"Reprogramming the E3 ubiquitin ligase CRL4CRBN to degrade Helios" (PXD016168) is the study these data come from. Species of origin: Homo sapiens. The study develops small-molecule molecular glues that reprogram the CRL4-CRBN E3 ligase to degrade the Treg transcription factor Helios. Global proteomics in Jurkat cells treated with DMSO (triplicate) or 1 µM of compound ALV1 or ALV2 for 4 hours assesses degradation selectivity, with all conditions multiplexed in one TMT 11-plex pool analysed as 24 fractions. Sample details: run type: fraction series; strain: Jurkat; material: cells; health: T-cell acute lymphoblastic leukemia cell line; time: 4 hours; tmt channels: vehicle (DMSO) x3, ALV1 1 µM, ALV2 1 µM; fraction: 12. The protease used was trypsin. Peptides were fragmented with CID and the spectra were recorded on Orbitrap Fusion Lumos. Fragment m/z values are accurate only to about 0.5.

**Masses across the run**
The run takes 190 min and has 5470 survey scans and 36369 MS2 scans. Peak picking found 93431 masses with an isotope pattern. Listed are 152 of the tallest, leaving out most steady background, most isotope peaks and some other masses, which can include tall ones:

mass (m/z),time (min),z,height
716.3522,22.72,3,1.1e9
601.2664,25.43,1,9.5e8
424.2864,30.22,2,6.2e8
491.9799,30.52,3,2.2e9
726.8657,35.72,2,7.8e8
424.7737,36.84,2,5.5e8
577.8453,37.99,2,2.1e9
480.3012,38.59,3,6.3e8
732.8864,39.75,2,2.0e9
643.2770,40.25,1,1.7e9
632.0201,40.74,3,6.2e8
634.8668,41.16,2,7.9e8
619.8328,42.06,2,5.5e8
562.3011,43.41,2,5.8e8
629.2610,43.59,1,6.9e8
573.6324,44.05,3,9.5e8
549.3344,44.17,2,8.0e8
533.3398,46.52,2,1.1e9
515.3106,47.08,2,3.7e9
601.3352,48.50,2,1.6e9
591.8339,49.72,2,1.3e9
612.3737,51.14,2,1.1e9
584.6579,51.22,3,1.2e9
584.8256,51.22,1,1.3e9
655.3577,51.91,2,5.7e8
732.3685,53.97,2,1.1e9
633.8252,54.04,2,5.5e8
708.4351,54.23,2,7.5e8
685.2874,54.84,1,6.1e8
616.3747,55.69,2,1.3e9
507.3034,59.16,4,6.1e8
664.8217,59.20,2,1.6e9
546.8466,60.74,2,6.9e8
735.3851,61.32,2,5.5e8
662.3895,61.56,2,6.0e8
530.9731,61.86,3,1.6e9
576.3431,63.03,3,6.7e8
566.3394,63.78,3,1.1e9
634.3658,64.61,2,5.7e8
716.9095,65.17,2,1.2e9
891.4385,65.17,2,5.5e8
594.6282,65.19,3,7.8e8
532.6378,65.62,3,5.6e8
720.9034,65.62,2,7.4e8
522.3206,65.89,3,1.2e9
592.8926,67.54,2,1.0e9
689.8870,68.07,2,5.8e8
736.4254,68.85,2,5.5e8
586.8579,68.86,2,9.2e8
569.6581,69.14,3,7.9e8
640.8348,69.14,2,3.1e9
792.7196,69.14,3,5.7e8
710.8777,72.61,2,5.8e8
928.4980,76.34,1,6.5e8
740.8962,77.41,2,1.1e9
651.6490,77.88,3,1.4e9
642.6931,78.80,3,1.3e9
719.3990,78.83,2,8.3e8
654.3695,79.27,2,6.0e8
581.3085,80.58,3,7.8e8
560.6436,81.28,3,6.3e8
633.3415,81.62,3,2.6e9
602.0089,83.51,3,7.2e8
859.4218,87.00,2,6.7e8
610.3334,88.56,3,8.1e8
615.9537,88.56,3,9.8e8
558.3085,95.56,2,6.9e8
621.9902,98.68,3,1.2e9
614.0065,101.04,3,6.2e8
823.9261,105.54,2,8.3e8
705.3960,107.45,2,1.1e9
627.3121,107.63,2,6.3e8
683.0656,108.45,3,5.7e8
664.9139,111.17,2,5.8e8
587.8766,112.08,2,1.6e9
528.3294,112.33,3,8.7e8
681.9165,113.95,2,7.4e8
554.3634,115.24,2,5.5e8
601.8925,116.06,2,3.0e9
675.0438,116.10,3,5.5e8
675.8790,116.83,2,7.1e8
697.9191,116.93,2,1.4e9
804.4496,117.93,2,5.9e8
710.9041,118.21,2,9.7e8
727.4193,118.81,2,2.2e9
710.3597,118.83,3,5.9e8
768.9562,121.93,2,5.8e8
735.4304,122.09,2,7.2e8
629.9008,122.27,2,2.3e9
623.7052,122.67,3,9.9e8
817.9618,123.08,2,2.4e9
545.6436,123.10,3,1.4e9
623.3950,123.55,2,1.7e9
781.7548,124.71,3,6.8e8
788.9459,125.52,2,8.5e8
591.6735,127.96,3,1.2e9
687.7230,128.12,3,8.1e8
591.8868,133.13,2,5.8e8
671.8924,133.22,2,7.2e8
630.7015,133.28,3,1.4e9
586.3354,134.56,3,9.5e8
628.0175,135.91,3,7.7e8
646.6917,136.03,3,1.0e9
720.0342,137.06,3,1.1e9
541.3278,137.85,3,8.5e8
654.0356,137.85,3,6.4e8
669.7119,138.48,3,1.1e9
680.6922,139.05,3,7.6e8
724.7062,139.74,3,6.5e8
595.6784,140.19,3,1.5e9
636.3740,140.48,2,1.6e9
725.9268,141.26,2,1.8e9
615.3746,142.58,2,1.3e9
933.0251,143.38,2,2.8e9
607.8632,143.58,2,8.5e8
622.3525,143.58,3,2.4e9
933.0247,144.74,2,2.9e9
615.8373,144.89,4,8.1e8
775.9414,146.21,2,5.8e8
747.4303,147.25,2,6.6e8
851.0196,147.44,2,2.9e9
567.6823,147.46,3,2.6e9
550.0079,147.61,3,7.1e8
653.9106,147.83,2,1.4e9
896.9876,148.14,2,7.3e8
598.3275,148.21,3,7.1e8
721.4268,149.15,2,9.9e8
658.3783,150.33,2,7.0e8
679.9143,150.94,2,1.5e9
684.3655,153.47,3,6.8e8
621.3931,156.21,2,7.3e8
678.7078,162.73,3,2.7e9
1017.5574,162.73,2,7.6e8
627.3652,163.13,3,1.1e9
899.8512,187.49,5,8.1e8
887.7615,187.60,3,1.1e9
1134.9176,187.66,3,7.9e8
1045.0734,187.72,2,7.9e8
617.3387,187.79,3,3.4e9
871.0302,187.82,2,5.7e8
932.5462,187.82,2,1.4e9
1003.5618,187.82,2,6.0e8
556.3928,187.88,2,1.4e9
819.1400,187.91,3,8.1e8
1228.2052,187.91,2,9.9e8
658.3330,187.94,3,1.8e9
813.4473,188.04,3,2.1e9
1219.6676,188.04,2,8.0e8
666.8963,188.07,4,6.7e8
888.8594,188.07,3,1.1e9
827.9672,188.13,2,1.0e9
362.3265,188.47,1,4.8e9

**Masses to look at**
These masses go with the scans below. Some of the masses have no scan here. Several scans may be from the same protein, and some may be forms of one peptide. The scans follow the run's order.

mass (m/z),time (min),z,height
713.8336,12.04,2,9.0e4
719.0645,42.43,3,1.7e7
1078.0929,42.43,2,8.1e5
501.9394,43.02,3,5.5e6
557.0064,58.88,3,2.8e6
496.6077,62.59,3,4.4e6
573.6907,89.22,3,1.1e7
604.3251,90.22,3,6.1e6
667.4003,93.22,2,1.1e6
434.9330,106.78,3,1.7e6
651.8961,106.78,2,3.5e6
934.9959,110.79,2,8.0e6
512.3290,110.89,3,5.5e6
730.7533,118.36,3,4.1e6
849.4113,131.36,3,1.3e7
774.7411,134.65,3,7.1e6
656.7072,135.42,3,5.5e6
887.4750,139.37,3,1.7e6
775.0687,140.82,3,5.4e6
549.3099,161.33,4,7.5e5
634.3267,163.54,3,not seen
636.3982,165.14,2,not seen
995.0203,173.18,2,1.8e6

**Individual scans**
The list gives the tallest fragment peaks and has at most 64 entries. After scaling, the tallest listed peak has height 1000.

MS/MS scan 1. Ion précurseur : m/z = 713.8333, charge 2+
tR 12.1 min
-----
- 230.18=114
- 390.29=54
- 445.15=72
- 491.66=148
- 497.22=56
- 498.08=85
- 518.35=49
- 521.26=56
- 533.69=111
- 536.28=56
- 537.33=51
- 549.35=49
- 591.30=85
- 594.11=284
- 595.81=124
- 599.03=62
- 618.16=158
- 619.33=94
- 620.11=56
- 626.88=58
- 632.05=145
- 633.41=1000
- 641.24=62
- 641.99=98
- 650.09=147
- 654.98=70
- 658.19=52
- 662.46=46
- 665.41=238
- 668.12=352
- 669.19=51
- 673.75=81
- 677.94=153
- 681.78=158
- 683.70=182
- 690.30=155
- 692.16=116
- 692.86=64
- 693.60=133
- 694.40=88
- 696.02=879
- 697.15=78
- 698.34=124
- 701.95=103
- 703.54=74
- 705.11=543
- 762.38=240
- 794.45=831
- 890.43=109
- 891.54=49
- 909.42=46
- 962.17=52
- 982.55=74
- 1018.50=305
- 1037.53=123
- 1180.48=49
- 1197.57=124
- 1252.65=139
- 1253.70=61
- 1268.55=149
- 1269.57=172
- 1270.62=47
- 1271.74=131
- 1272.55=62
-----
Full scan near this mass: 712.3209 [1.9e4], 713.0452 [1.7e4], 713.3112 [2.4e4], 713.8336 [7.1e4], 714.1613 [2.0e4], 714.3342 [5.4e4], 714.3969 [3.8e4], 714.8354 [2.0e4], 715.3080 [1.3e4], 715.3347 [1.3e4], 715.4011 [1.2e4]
Fragment assignments: 665.41 (y5), 794.45 (y6), 909.42 (y7), 1037.53 (y8), 390.29 (b1), 518.35 (b2), 633.41 (b3), 762.38 (b4), 890.43 (b5), 1018.50 (b6), 1252.65 (b8), 705.11 (p-H2O²⁺), 1253.70 (b8 isotope)
Top candidate: (tmt)-C(cam)QDEQQYAR (99%)

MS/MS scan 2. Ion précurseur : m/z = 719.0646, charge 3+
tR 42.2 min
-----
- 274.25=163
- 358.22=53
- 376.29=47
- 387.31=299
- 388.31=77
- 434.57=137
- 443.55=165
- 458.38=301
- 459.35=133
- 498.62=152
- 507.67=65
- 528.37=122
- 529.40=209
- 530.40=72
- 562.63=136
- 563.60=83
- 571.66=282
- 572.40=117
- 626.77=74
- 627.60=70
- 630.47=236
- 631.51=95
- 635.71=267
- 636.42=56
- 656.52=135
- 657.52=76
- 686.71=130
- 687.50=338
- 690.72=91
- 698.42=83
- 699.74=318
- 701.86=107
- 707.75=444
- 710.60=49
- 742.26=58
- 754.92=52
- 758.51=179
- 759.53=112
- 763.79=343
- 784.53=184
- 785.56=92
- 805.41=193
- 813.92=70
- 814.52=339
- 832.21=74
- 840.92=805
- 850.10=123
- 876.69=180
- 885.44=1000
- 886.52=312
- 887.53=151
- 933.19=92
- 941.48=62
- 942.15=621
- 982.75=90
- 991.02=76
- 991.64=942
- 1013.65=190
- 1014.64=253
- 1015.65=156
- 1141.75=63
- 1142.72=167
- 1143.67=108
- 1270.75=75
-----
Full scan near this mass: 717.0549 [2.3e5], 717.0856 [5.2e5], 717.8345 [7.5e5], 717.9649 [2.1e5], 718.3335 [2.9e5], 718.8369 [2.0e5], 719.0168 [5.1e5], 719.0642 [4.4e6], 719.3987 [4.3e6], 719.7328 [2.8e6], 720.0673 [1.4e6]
Fragment assignments: 274.25 (y2), 387.31 (y3), 458.38 (y4), 529.40 (y5), 630.47 (y6), 758.51 (y7), 1014.64 (y9), 1142.72 (y10), 1270.75 (y11), 686.71 (y12²⁺), 358.22 (b1), 528.37 (b3), 656.52 (b4), 784.53 (b5), 1013.65 (b7), 1141.75 (b8), 699.74 (b10²⁺), 763.79 (b11²⁺), 813.92 (b12²⁺), 941.48 (b15²⁺), 991.02 (b16²⁺), 443.55 (b6²⁺ or y8²⁺), 571.66 (b8²⁺ or y10²⁺), 635.71 (b9²⁺ or y11²⁺), 885.44 (b14²⁺ or b6), 388.31 (y3 isotope), 530.40 (y5 isotope), 631.51 (y6 isotope), 657.52 (b4 isotope), 759.53 (y7 isotope), 785.56 (b5 isotope), 1015.65 (y9 isotope), 1143.67 (y10 isotope)
Top candidate: (tmt)-QGLQQTQQQQQTAALVR (99%)

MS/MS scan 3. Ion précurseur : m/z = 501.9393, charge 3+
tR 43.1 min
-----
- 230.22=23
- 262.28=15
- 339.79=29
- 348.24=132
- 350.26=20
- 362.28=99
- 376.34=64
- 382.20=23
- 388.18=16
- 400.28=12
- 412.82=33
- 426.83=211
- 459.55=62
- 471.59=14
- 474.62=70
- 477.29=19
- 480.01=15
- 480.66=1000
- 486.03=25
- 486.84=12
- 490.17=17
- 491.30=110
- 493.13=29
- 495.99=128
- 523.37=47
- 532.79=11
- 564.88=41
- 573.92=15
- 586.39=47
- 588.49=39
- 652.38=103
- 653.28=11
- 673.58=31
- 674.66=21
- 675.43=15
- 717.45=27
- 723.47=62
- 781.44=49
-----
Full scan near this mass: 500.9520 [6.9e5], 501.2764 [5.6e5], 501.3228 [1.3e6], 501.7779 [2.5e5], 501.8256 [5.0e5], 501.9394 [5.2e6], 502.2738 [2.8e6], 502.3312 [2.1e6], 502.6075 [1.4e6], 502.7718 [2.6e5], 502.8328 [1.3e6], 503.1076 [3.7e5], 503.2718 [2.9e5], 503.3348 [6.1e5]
Fragment assignments: 376.34 (y1), 523.37 (y2), 652.38 (y3), 781.44 (y4), 586.39 (b3), 723.47 (b4), 362.28 (b4²⁺), 426.83 (b5²⁺), 491.30 (b6²⁺), 564.88 (b7²⁺), 495.99 (p-H2O³⁺), 653.28 (y3 isotope)
Top candidate: (tmt)-GLWHEEM(ox)K(tmt) (99%)

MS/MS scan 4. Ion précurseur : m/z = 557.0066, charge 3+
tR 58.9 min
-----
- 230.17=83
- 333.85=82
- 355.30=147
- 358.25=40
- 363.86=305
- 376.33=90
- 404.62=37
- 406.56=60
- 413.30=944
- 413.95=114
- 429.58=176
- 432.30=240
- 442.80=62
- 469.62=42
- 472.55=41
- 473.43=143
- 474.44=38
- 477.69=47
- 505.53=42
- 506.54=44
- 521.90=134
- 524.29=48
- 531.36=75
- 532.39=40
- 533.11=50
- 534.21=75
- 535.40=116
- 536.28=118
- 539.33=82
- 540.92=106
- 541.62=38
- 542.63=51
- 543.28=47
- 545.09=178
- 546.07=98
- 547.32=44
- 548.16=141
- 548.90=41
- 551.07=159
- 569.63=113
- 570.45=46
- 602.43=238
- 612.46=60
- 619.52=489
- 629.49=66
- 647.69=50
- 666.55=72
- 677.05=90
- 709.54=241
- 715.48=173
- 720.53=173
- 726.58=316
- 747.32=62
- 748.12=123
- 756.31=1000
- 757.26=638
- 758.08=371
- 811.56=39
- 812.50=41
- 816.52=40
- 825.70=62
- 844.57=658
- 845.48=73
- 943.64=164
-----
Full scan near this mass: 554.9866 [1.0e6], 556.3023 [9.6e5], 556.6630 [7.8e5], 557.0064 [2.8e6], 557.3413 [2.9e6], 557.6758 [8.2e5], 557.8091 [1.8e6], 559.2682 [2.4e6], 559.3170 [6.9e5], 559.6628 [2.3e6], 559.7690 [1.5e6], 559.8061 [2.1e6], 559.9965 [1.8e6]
Fragment assignments: 629.49 (y3), 726.58 (y4), 363.86 (y4²⁺), 825.70 (y5), 619.52 (y9²⁺), 677.05 (y10²⁺), 432.30 (b2), 531.36 (b3), 602.43 (b4), 715.48 (b5), 844.57 (b6), 943.64 (b7), 569.63 (b9²⁺), 748.12 (b10²⁺), 612.46 (y3-NH3), 709.54 (y4-NH3), 413.30 (y5²⁺ or y9³⁺), 551.07 (p-H2O³⁺), 845.48 (b6 isotope)
Top candidate: (tmt)-SDVALEVPPK(tmt)R (99%)

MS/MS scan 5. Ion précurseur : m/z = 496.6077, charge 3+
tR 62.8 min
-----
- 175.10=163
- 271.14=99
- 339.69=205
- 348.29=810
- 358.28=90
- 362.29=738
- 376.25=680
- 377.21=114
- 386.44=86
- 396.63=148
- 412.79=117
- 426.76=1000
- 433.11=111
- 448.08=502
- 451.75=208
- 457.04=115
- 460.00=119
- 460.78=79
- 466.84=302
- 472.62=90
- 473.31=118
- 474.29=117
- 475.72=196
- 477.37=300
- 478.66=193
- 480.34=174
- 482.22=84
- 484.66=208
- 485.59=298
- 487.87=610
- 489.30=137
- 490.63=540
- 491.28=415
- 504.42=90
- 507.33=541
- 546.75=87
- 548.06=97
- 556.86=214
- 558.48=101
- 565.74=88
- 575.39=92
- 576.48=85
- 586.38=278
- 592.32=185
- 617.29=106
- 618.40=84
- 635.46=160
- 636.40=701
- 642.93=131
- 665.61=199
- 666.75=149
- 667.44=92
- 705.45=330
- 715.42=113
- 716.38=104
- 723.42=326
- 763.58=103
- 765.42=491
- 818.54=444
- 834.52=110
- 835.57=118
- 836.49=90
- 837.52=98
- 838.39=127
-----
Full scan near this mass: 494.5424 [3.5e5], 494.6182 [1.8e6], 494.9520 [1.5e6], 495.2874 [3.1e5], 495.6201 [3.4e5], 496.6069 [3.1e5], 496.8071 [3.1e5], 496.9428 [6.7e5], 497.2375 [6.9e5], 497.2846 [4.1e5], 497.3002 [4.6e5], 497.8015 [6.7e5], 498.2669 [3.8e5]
Against scan 3, the neutral mass is about 15.99 Da lighter. The peaks in common include scan 3's b3, b4, b4²⁺, b5²⁺ and y1. Shifted by that mass, divided by the ion's charge: that scan's b7²⁺ to 556.86, y2 to 507.33, y3 to 636.40, y4 to 765.42.
Fragment assignments: 376.25 (y1), 507.33 (y2), 636.40 (y3), 765.42 (y4), 451.75 (y5²⁺), 586.38 (b3), 723.42 (b4), 362.29 (b4²⁺), 426.76 (b5²⁺), 556.86 (b7²⁺), 358.28 (y1-H2O), 489.30 (y2-H2O), 490.63 (p-H2O³⁺), 377.21 (y1 isotope)
Top candidate: (tmt)-GLWHEEMK(tmt) (98%)

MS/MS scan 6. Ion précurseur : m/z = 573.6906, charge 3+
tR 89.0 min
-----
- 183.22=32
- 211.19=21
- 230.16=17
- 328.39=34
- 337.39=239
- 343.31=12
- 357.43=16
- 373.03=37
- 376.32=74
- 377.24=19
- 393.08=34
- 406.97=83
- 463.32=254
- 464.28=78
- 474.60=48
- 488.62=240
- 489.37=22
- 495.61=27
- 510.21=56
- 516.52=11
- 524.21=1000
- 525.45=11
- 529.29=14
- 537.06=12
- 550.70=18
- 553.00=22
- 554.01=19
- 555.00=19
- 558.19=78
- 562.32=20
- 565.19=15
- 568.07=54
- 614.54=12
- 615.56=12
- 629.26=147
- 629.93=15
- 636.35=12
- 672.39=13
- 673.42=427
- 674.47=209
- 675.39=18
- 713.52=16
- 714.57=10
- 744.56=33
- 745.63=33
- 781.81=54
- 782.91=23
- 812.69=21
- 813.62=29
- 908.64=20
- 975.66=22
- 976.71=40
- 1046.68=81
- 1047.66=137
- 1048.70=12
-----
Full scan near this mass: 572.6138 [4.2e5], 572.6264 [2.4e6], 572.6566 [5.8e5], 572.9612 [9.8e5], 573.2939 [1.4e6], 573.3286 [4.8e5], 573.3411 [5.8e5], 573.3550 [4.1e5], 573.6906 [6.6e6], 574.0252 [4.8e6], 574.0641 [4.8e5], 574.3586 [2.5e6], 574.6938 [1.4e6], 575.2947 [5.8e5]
Fragment assignments: 376.32 (y1), 463.32 (y2), 673.42 (y4), 337.39 (y4²⁺), 744.56 (y5), 373.03 (y5²⁺), 812.69 (b5), 406.97 (b5²⁺), 975.66 (b6), 488.62 (b6²⁺), 1046.68 (b7), 524.21 (b7²⁺), 629.26 (b9²⁺), 377.24 (y1 isotope), 464.28 (y2 isotope), 674.47 (y4 isotope)
Top candidate: (tmt)-REVVVYAPLSK(tmt) (99%)

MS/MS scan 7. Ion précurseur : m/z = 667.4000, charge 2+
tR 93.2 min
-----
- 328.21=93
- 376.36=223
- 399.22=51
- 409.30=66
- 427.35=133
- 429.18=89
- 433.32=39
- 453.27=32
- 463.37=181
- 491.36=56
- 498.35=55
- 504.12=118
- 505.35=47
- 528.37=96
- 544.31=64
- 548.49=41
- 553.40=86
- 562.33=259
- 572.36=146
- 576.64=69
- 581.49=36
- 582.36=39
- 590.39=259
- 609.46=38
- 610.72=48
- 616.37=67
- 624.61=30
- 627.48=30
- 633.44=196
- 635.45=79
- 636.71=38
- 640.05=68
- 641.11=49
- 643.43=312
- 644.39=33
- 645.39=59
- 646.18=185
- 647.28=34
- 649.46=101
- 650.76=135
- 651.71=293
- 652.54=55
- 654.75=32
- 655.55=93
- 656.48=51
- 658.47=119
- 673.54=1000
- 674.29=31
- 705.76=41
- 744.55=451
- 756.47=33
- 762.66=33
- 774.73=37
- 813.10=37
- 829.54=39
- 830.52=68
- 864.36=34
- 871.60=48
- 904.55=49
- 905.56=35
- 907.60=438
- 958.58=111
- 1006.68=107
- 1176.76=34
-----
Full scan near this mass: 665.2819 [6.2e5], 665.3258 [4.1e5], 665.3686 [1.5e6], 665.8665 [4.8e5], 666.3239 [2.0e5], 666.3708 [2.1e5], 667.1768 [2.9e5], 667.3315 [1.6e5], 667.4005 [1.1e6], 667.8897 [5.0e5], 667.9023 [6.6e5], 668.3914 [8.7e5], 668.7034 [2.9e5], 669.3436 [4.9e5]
Against scan 6, the neutral mass is about 385.26 Da lighter. Recurring here: that scan's y1, y2, y4 and y5. Shifted by that mass: that scan's b5 to 427.35 (b4 here), b6 to 590.39 (b5 here).
Fragment assignments: 376.36 (y1), 463.37 (y2), 673.54 (y4), 744.55 (y5), 907.60 (y6), 1006.68 (y7), 504.12 (y7²⁺), 553.40 (y8²⁺), 328.21 (b3), 427.35 (b4), 590.39 (b5), 871.60 (b8), 958.58 (b9), 655.55 (y4-H2O), 409.30 (b4-H2O), 572.36 (b5-H2O), 643.43 (b6-H2O), 399.22 (a4), 633.44 (a6), 658.47 (p-H2O²⁺), 644.39 (b6-H2O isotope)
Top candidate: EVVVYAPLSK(tmt) (99%)

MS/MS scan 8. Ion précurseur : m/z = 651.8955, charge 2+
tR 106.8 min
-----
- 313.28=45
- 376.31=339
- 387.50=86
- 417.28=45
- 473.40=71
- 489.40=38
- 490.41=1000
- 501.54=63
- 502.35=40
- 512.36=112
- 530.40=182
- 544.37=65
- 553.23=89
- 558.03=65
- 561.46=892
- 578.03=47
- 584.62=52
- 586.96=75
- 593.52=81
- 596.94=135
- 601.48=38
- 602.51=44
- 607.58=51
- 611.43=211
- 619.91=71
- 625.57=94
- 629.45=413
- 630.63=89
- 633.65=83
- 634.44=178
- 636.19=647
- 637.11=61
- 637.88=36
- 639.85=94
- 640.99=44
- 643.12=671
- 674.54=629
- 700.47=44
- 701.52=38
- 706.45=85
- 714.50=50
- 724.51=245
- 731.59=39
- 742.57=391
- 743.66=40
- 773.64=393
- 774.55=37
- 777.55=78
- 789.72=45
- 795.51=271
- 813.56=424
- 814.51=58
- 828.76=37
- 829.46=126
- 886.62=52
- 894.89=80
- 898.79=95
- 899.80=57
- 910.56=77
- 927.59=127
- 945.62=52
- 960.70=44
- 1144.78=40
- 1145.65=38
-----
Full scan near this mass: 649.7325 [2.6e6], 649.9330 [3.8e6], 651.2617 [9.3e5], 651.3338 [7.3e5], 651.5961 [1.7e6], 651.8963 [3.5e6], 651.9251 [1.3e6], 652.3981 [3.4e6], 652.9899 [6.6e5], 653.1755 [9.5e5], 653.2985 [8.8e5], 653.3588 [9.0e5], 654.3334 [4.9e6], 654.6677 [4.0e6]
Fragment assignments: 376.31 (y1), 490.41 (y2), 561.46 (y3), 674.54 (y4), 773.64 (y5), 387.50 (y5²⁺), 886.62 (y6), 501.54 (y7²⁺), 558.03 (y8²⁺), 417.28 (b4), 530.40 (b5), 629.45 (b6), 742.57 (b7), 813.56 (b8), 927.59 (b9), 473.40 (y2-NH3), 544.37 (y3-NH3), 512.36 (b5-H2O), 611.43 (b6-H2O), 724.51 (b7-H2O), 795.51 (b8-H2O), 910.56 (b9-NH3), 601.48 (a6), 714.50 (a7), 643.12 (p-H2O²⁺), 630.63 (b6 isotope), 743.66 (b7 isotope), 774.55 (y5 isotope), 814.51 (b8 isotope)
Top candidate: STLDIVLANK(tmt) (99%)

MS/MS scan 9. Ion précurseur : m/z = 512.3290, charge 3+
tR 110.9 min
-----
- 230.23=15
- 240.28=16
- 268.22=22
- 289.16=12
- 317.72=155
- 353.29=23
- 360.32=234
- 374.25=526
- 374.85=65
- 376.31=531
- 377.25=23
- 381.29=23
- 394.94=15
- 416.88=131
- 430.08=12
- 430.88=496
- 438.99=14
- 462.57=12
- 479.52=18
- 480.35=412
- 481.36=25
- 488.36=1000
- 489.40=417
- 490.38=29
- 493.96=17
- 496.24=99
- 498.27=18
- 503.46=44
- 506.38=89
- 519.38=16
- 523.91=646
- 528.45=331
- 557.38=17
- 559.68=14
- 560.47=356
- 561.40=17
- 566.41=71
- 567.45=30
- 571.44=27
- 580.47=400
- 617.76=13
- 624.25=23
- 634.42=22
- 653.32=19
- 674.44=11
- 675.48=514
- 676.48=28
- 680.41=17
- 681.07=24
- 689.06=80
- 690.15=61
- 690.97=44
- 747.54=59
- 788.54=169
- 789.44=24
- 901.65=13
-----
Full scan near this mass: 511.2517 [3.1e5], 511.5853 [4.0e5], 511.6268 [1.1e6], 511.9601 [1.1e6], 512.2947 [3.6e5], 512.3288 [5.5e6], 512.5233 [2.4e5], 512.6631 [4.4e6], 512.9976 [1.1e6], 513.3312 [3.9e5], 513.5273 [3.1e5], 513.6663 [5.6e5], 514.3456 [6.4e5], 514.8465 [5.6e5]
Fragment assignments: 376.31 (y1), 489.40 (y2), 560.47 (y3), 675.48 (y4), 788.54 (y5), 901.65 (y6), 528.45 (y8²⁺), 480.35 (b2), 634.42 (b4), 317.72 (b4²⁺), 747.54 (b5), 374.25 (b5²⁺), 430.88 (b6²⁺), 488.36 (b7²⁺), 523.91 (b8²⁺), 580.47 (b9²⁺), 571.44 (b9-H2O²⁺), 506.38 (p-H2O³⁺), 377.25 (y1 isotope), 481.36 (b2 isotope), 490.38 (y2 isotope), 561.40 (y3 isotope), 676.48 (y4 isotope), 789.44 (y5 isotope)
Top candidate: (tmt)-LHPGIIDAIK(tmt) (99%)

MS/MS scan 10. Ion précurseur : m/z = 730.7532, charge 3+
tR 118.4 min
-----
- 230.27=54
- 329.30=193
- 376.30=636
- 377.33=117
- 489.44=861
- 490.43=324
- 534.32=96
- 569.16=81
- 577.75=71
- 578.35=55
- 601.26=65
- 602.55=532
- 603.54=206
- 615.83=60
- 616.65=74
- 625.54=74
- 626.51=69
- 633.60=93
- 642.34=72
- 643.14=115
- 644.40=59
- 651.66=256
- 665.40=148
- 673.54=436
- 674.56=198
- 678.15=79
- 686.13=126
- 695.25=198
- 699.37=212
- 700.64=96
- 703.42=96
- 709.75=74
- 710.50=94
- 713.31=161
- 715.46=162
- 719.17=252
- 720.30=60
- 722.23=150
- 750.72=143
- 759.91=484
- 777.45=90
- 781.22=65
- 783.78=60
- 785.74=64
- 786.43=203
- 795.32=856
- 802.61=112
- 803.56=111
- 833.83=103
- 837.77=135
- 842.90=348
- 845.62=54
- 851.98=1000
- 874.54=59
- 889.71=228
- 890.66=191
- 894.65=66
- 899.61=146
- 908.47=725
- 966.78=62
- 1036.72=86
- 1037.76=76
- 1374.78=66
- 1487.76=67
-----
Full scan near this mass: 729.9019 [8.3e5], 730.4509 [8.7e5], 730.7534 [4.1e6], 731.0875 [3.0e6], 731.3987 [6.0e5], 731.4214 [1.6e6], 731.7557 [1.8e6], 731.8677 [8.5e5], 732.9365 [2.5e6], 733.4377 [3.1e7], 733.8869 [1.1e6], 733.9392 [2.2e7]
Fragment assignments: 376.30 (y1), 489.44 (y2), 602.55 (y3), 673.54 (y4), 802.61 (y5), 889.71 (y6), 1036.72 (y7), 783.78 (y12²⁺), 625.54 (b4), 966.78 (b7), 534.32 (b8²⁺), 577.75 (b9²⁺), 651.66 (b10²⁺), 695.25 (b11²⁺), 795.32 (b13²⁺), 908.47 (b15²⁺), 569.16 (b9-H2O²⁺), 642.34 (b10-H2O²⁺), 686.13 (b11-H2O²⁺), 750.72 (b12-H2O²⁺), 377.33 (y1 isotope), 490.43 (y2 isotope), 603.54 (y3 isotope), 674.56 (y4 isotope)
Top candidate: VK(tmt)PAPDETSFSEALLK(tmt) (99%)

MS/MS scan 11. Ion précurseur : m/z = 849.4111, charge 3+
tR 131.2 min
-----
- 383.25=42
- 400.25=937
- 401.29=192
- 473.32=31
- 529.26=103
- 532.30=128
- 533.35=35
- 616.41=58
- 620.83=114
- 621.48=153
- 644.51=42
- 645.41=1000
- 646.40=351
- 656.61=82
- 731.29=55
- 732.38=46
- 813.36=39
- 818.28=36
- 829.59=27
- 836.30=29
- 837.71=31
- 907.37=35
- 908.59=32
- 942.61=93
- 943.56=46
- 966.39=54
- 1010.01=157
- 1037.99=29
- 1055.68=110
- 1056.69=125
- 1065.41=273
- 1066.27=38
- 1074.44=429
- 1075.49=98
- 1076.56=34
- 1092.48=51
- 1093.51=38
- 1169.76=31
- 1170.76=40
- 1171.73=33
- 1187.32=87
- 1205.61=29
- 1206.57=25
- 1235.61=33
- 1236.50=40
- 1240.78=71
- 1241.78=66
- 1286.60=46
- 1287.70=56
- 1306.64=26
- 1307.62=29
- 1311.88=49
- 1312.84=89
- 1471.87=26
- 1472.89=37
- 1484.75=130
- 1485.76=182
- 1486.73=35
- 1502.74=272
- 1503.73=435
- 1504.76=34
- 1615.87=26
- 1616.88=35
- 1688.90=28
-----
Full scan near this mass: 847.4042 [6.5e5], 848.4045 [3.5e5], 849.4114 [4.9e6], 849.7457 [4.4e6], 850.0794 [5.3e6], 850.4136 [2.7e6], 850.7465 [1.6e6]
Fragment assignments: 400.25 (y4), 529.26 (y5), 616.41 (y6), 731.29 (y7), 1075.49 (y10), 1235.61 (y11), 1306.64 (y12), 532.30 (b3), 645.41 (b4), 829.59 (b6), 942.61 (b7), 1055.68 (b8), 1169.76 (b9), 1240.78 (b10), 620.83 (b10²⁺), 1311.88 (b11), 656.61 (b11²⁺), 1471.87 (b12), 1074.44 (b18²⁺), 383.25 (y4-NH3), 1065.41 (b18-H2O²⁺ or b18-NH3²⁺), 401.29 (y4 isotope), 533.35 (b3 isotope), 646.40 (b4 isotope), 943.56 (b7 isotope), 1076.56 (y10 isotope), 1241.78 (b10 isotope)
Top candidate: (tmt)-C(cam)AAIPSLLNAAC(cam)SEQDSEPGAR (99%)

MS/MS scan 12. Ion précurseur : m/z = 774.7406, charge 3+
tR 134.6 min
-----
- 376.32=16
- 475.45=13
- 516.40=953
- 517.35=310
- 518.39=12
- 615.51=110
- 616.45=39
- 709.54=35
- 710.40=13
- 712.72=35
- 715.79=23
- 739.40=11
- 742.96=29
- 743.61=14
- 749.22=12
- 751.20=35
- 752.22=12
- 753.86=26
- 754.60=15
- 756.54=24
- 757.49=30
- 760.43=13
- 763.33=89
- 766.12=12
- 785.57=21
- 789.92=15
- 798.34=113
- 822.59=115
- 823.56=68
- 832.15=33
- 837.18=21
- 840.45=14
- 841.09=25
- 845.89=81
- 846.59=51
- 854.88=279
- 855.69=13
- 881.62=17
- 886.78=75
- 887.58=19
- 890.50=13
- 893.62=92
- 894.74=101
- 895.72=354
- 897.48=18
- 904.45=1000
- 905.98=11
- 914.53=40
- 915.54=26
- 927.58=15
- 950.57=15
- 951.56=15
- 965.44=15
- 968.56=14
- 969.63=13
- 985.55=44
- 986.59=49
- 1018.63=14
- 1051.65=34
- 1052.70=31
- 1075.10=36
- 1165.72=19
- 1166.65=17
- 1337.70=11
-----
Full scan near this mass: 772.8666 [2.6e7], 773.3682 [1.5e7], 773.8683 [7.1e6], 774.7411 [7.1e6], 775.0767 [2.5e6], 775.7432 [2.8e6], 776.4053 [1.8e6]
Fragment assignments: 516.40 (y4), 615.51 (y5), 785.57 (y7), 986.59 (y9), 751.20 (y15²⁺), 709.54 (b5), 822.59 (b6), 893.62 (b7), 1051.65 (b9), 1165.72 (b10), 712.72 (b13²⁺), 798.34 (b15²⁺), 854.88 (b16²⁺), 904.45 (b17²⁺), 845.89 (b16-H2O²⁺ or b16-NH3²⁺), 517.35 (y4 isotope), 616.45 (y5 isotope), 710.40 (b5 isotope), 823.56 (b6 isotope), 1166.65 (b10 isotope)
Top candidate: (tmt)-ATGSYIAGTNGNSNGLVPMLR (99%)

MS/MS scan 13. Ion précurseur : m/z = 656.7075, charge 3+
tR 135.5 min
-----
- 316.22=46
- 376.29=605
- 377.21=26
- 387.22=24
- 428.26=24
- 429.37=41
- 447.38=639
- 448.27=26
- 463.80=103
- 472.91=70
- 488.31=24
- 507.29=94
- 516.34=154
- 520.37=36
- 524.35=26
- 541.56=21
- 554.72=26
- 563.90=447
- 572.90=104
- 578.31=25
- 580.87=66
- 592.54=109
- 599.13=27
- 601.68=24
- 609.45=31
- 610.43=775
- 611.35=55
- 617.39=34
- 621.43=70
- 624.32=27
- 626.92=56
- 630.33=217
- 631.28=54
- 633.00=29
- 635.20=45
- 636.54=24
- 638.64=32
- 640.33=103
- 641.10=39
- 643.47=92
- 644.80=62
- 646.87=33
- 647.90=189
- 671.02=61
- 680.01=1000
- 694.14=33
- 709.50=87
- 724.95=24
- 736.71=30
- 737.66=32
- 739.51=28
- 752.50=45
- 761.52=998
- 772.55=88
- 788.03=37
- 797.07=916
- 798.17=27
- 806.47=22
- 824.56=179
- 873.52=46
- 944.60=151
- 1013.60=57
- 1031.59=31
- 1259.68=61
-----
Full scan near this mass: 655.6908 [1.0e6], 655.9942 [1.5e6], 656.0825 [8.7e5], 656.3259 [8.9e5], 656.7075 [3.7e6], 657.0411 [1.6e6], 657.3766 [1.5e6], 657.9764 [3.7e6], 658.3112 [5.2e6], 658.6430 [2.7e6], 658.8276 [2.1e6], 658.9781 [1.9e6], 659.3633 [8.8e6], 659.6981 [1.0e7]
Fragment assignments: 376.29 (y1), 447.38 (y2), 610.43 (y3), 709.50 (y4), 824.56 (y5), 599.13 (y9²⁺), 643.47 (b4), 772.55 (b5), 873.52 (b6), 944.60 (b7), 472.91 (b7²⁺), 1031.59 (b8), 572.90 (b9²⁺), 1259.68 (b10), 630.33 (b10²⁺), 680.01 (b11²⁺), 761.52 (b12²⁺), 797.07 (b13²⁺), 463.80 (b7-H2O²⁺), 1013.60 (b8-H2O), 507.29 (b8-H2O²⁺), 563.90 (b9-H2O²⁺), 621.43 (b10-H2O²⁺), 752.50 (b12-H2O²⁺), 316.22 (a1), 516.34 (b8²⁺ or a3), 377.21 (y1 isotope), 448.27 (y2 isotope), 611.35 (y3 isotope)
Top candidate: (tmt)-NISVETASLDVYAK(tmt) (99%)

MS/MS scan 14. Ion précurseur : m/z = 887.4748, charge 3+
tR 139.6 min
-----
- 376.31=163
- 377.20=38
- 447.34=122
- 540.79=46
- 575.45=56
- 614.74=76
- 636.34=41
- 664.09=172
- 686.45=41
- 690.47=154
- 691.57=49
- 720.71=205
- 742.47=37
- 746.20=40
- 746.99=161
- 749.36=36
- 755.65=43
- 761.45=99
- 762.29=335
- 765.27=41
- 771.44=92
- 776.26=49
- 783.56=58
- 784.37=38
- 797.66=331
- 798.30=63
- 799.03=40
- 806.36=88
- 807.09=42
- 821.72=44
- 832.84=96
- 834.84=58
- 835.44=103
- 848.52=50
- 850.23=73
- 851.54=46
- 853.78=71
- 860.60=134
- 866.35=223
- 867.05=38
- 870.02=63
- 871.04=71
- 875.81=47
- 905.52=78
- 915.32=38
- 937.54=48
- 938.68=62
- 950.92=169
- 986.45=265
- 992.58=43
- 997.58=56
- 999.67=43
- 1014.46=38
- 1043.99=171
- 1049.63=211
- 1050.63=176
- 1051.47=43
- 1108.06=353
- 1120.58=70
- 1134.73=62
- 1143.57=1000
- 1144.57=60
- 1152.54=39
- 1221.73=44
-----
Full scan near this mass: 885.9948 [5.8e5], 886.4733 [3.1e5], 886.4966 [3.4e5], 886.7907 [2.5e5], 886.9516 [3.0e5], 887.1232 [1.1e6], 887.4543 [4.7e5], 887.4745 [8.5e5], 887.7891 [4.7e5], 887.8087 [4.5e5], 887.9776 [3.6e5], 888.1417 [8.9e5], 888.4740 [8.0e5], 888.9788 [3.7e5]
Fragment assignments: 376.31 (y1), 447.34 (y2), 575.45 (y3), 690.47 (y4), 761.45 (y5), 992.58 (y7), 1049.63 (y8), 1120.58 (y9), 1221.73 (y10), 664.09 (b9²⁺), 720.71 (b10²⁺), 806.36 (b12²⁺), 835.44 (b13²⁺), 950.92 (b15²⁺), 986.45 (b16²⁺), 1043.99 (b17²⁺), 797.66 (b12-H2O²⁺), 377.20 (y1 isotope), 691.57 (y4 isotope), 1050.63 (y8 isotope)
Top candidate: (tmt)-HQVMINQFVLTAGC(cam)AADQAK(tmt) (99%)

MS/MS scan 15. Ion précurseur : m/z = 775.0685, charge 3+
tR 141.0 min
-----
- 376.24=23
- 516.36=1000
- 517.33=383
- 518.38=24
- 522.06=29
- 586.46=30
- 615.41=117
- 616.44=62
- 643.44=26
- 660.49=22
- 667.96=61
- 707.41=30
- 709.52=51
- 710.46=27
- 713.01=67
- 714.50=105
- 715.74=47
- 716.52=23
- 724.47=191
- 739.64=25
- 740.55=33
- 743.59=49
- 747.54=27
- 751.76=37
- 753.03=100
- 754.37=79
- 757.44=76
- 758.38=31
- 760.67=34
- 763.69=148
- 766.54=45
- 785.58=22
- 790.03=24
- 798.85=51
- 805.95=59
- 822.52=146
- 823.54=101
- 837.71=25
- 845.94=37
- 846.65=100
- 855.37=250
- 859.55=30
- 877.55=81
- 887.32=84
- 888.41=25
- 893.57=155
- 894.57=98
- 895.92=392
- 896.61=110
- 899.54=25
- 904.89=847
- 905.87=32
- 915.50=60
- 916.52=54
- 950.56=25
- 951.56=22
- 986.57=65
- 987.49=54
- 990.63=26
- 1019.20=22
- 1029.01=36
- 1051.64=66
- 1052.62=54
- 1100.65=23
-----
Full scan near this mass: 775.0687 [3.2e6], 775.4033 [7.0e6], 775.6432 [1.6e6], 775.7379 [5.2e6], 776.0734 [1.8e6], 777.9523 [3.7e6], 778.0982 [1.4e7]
Compared with scan 12, the neutral mass is about 0.98 Da heavier. Shared peaks include scan 12's b7, b9, b16²⁺, b17²⁺, y4, y5, y7 and y9.
Fragment assignments: 516.36 (y4), 615.41 (y5), 785.58 (y7), 899.54 (y8), 986.57 (y9), 1100.65 (y10), 709.52 (b5), 822.52 (b6), 893.57 (b7), 950.56 (b8), 1051.64 (b9), 855.37 (b16²⁺), 904.89 (b17²⁺), 517.33 (y4 isotope), 616.44 (y5 isotope), 894.57 (b7 isotope), 1052.62 (b9 isotope)
Top candidate: (tmt)-ATGSYIAGTN(deam)GNSNGLVPMLR (90%) or (tmt)-ATGSYIAGTNGN(deam)SNGLVPMLR (5%)

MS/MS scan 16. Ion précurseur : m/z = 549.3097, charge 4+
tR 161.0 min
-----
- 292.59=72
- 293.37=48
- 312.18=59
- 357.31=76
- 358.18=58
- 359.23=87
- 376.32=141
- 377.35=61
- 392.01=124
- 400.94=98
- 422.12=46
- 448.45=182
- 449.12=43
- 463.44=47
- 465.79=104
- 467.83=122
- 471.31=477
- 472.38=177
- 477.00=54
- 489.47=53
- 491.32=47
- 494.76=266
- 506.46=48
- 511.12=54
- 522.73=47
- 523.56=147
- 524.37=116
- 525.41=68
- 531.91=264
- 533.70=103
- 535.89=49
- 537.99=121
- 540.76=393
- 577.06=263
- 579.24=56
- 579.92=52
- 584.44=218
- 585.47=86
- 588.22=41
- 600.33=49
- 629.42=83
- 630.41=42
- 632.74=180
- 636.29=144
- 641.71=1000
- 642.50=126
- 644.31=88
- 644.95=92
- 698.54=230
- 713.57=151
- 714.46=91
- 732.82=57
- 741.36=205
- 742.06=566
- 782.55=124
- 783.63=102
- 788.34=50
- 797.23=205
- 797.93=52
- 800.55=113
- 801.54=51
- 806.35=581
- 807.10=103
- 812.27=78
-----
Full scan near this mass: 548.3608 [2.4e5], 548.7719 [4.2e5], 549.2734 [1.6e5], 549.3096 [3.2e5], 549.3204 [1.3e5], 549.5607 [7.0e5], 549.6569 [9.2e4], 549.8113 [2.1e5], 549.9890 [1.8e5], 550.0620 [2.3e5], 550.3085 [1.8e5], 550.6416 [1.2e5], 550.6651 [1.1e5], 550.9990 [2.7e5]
Fragment assignments: 312.18 (y2), 629.42 (y5), 477.00 (y8²⁺), 533.70 (y9²⁺), 577.06 (y10²⁺), 641.71 (y11²⁺), 741.36 (y13²⁺), 806.35 (y14²⁺), 471.31 (b2), 584.44 (b3), 713.57 (b4), 800.55 (b5), 782.55 (b5-H2O), 472.38 (b2 isotope), 585.47 (b3 isotope), 630.41 (y5 isotope), 714.46 (b4 isotope), 801.54 (b5 isotope)
Top candidate: (tmt)-QILESIESIHSVGFLHR (99%)

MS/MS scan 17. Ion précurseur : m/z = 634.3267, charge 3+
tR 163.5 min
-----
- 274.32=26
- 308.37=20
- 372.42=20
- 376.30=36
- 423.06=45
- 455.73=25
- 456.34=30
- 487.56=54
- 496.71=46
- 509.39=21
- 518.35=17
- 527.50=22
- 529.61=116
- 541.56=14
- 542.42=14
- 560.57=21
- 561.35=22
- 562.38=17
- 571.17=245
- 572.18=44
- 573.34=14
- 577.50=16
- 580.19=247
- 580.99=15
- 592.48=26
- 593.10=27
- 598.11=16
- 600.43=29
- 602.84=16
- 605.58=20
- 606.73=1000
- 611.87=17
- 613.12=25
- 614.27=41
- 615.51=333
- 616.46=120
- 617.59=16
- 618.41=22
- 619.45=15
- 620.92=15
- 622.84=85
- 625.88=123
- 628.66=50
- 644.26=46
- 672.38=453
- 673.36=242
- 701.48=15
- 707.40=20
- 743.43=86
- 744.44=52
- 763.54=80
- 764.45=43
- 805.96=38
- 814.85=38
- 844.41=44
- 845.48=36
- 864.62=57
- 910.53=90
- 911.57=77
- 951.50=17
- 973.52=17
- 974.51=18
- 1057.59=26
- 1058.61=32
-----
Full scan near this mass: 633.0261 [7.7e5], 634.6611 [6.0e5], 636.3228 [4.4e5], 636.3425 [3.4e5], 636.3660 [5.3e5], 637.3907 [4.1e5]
Fragment assignments: 274.32 (y2), 672.38 (y6), 743.43 (y7), 372.42 (y7²⁺), 844.41 (y8), 600.43 (b3), 910.53 (b5), 1057.59 (b6), 529.61 (b6²⁺), 580.19 (b7²⁺), 571.17 (b7-H2O²⁺), 606.73 (b8-H2O²⁺), 615.51 (b8²⁺ or y5), 763.54 (b4 or y13-H2O²⁺), 673.36 (y6 isotope), 744.44 (y7 isotope)
Top candidate: (tmt)-QLEYFFTAGPDEVR (99%)

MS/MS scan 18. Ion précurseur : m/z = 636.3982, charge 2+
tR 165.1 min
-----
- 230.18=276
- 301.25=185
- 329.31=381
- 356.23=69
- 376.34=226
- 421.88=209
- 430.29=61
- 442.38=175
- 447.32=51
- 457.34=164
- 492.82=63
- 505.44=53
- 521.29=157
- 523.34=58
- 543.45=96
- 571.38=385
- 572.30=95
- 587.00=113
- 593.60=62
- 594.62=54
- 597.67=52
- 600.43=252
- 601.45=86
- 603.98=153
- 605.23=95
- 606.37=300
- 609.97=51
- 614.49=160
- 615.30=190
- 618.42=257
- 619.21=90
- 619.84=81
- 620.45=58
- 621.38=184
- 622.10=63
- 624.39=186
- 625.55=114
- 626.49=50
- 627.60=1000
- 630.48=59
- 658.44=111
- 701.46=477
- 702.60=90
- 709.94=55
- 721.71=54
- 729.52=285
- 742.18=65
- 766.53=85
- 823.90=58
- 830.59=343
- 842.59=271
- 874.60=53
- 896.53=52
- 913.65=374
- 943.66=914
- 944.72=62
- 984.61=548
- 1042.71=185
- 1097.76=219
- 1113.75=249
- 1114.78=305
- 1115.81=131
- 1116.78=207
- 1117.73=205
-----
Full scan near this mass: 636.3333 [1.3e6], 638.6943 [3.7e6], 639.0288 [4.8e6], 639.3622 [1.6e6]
Fragment assignments: 430.29 (y4), 614.49 (y6), 701.46 (y7), 830.59 (y8), 943.66 (y9), 329.31 (b1), 442.38 (b2), 571.38 (b3), 658.44 (b4), 729.52 (b5), 842.59 (b6), 913.65 (b7), 984.61 (b8), 1097.76 (b9), 896.53 (b7-NH3), 301.25 (a1), 630.48 (a4), 543.45 (y5 or a3), 627.60 (p-H2O²⁺), 572.30 (b3 isotope), 702.60 (y7 isotope), 944.72 (y9 isotope)
Top candidate: (tmt)-VLQ(deam)SALAAIR (99%)

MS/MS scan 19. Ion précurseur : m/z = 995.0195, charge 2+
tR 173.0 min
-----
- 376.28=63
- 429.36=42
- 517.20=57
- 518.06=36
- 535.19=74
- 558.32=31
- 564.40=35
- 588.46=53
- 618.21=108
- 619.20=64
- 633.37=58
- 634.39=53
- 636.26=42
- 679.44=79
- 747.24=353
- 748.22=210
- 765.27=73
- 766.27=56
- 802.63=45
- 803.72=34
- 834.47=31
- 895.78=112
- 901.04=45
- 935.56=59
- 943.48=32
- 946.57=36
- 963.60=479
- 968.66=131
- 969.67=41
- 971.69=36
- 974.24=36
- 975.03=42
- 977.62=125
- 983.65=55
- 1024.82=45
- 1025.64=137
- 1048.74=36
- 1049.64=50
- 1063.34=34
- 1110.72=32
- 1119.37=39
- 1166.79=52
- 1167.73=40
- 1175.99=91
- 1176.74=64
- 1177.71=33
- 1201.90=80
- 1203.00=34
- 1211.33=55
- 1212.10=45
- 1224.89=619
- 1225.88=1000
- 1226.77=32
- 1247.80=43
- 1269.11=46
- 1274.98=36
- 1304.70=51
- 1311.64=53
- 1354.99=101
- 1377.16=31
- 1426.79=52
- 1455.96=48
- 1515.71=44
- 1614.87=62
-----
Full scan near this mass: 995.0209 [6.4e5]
Fragment assignments: 376.28 (y1), 588.46 (y3), 802.63 (y5), 564.40 (y8²⁺), 1224.89 (y9), 535.19 (b4), 636.26 (b5), 765.27 (b6), 1110.72 (y8-NH3), 517.20 (b4-H2O), 618.21 (b5-H2O), 747.24 (b6-H2O), 748.22 (b6-H2O isotope)
Top candidate: (ac)-M(ox)ESETEPEPVTLLVK(tmt) (99%)

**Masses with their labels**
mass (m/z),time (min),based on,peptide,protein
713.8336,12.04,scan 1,(tmt)-C(cam)QDEQQYAR,FERMT3
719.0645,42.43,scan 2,(tmt)-QGLQQTQQQQQTAALVR,MED12 (or a close relative)
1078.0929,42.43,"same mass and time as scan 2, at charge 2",(tmt)-QGLQQTQQQQQTAALVR,MED12 (or a close relative)
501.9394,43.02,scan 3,(tmt)-GLWHEEM(ox)K(tmt),RRM1
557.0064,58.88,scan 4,(tmt)-SDVALEVPPK(tmt)R,HELLS
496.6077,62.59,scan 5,(tmt)-GLWHEEMK(tmt),RRM1
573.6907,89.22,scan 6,(tmt)-REVVVYAPLSK(tmt),HELLS
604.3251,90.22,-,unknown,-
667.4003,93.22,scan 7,EVVVYAPLSK(tmt),HELLS
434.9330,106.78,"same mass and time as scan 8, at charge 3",STLDIVLANK(tmt),RRM1
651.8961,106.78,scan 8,STLDIVLANK(tmt),RRM1
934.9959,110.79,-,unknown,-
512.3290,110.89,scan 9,(tmt)-LHPGIIDAIK(tmt),TOR1B
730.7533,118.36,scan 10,VK(tmt)PAPDETSFSEALLK(tmt),ILF2
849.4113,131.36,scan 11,(tmt)-C(cam)AAIPSLLNAAC(cam)SEQDSEPGAR,MED12
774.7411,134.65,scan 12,(tmt)-ATGSYIAGTNGNSNGLVPMLR,RRM1
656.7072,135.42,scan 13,(tmt)-NISVETASLDVYAK(tmt),MED12
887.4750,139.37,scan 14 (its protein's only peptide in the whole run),(tmt)-HQVMINQFVLTAGC(cam)AADQAK(tmt),UBALD1 (rests on one peptide)
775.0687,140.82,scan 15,(tmt)-ATGSYIAGTN(deam)GNSNGLVPMLR (site uncertain),RRM1
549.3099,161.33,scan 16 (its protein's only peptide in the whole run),(tmt)-QILESIESIHSVGFLHR,TTBK2 (rests on one peptide)
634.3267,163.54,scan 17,(tmt)-QLEYFFTAGPDEVR,OLA1
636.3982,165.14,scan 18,(tmt)-VLQ(deam)SALAAIR,ILF2
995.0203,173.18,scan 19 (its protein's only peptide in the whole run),(ac)-M(ox)ESETEPEPVTLLVK(tmt),HERPUD1 (rests on one peptide)

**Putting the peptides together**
- Scans 2, 11 and 13: 3 peptides of Mediator of RNA polymerase II transcription subunit 12 (MED12, Q93074). These scans cover residues 1149-1170, 1267-1280 and 2140-2156 of its 2177 residues. 1 of the peptides could also come from a close relative.
- Scans 3, 5, 8, 12 and 15: 3 peptides of Ribonucleoside-diphosphate reductase large subunit (RRM1, P23921). These scans cover residues 119-128, 257-277 and 649-656 of its 792 residues.
- Scans 4, 6 and 7: 3 peptides of Lymphoid-specific helicase (HELLS, Q9NRZ9). These scans cover residues 454-474 of its 838 residues.
- Scans 10 and 18: 2 peptides of Interleukin enhancer-binding factor 2 (ILF2, Q12905). These scans cover residues 44-59 and 197-206 of its 390 residues.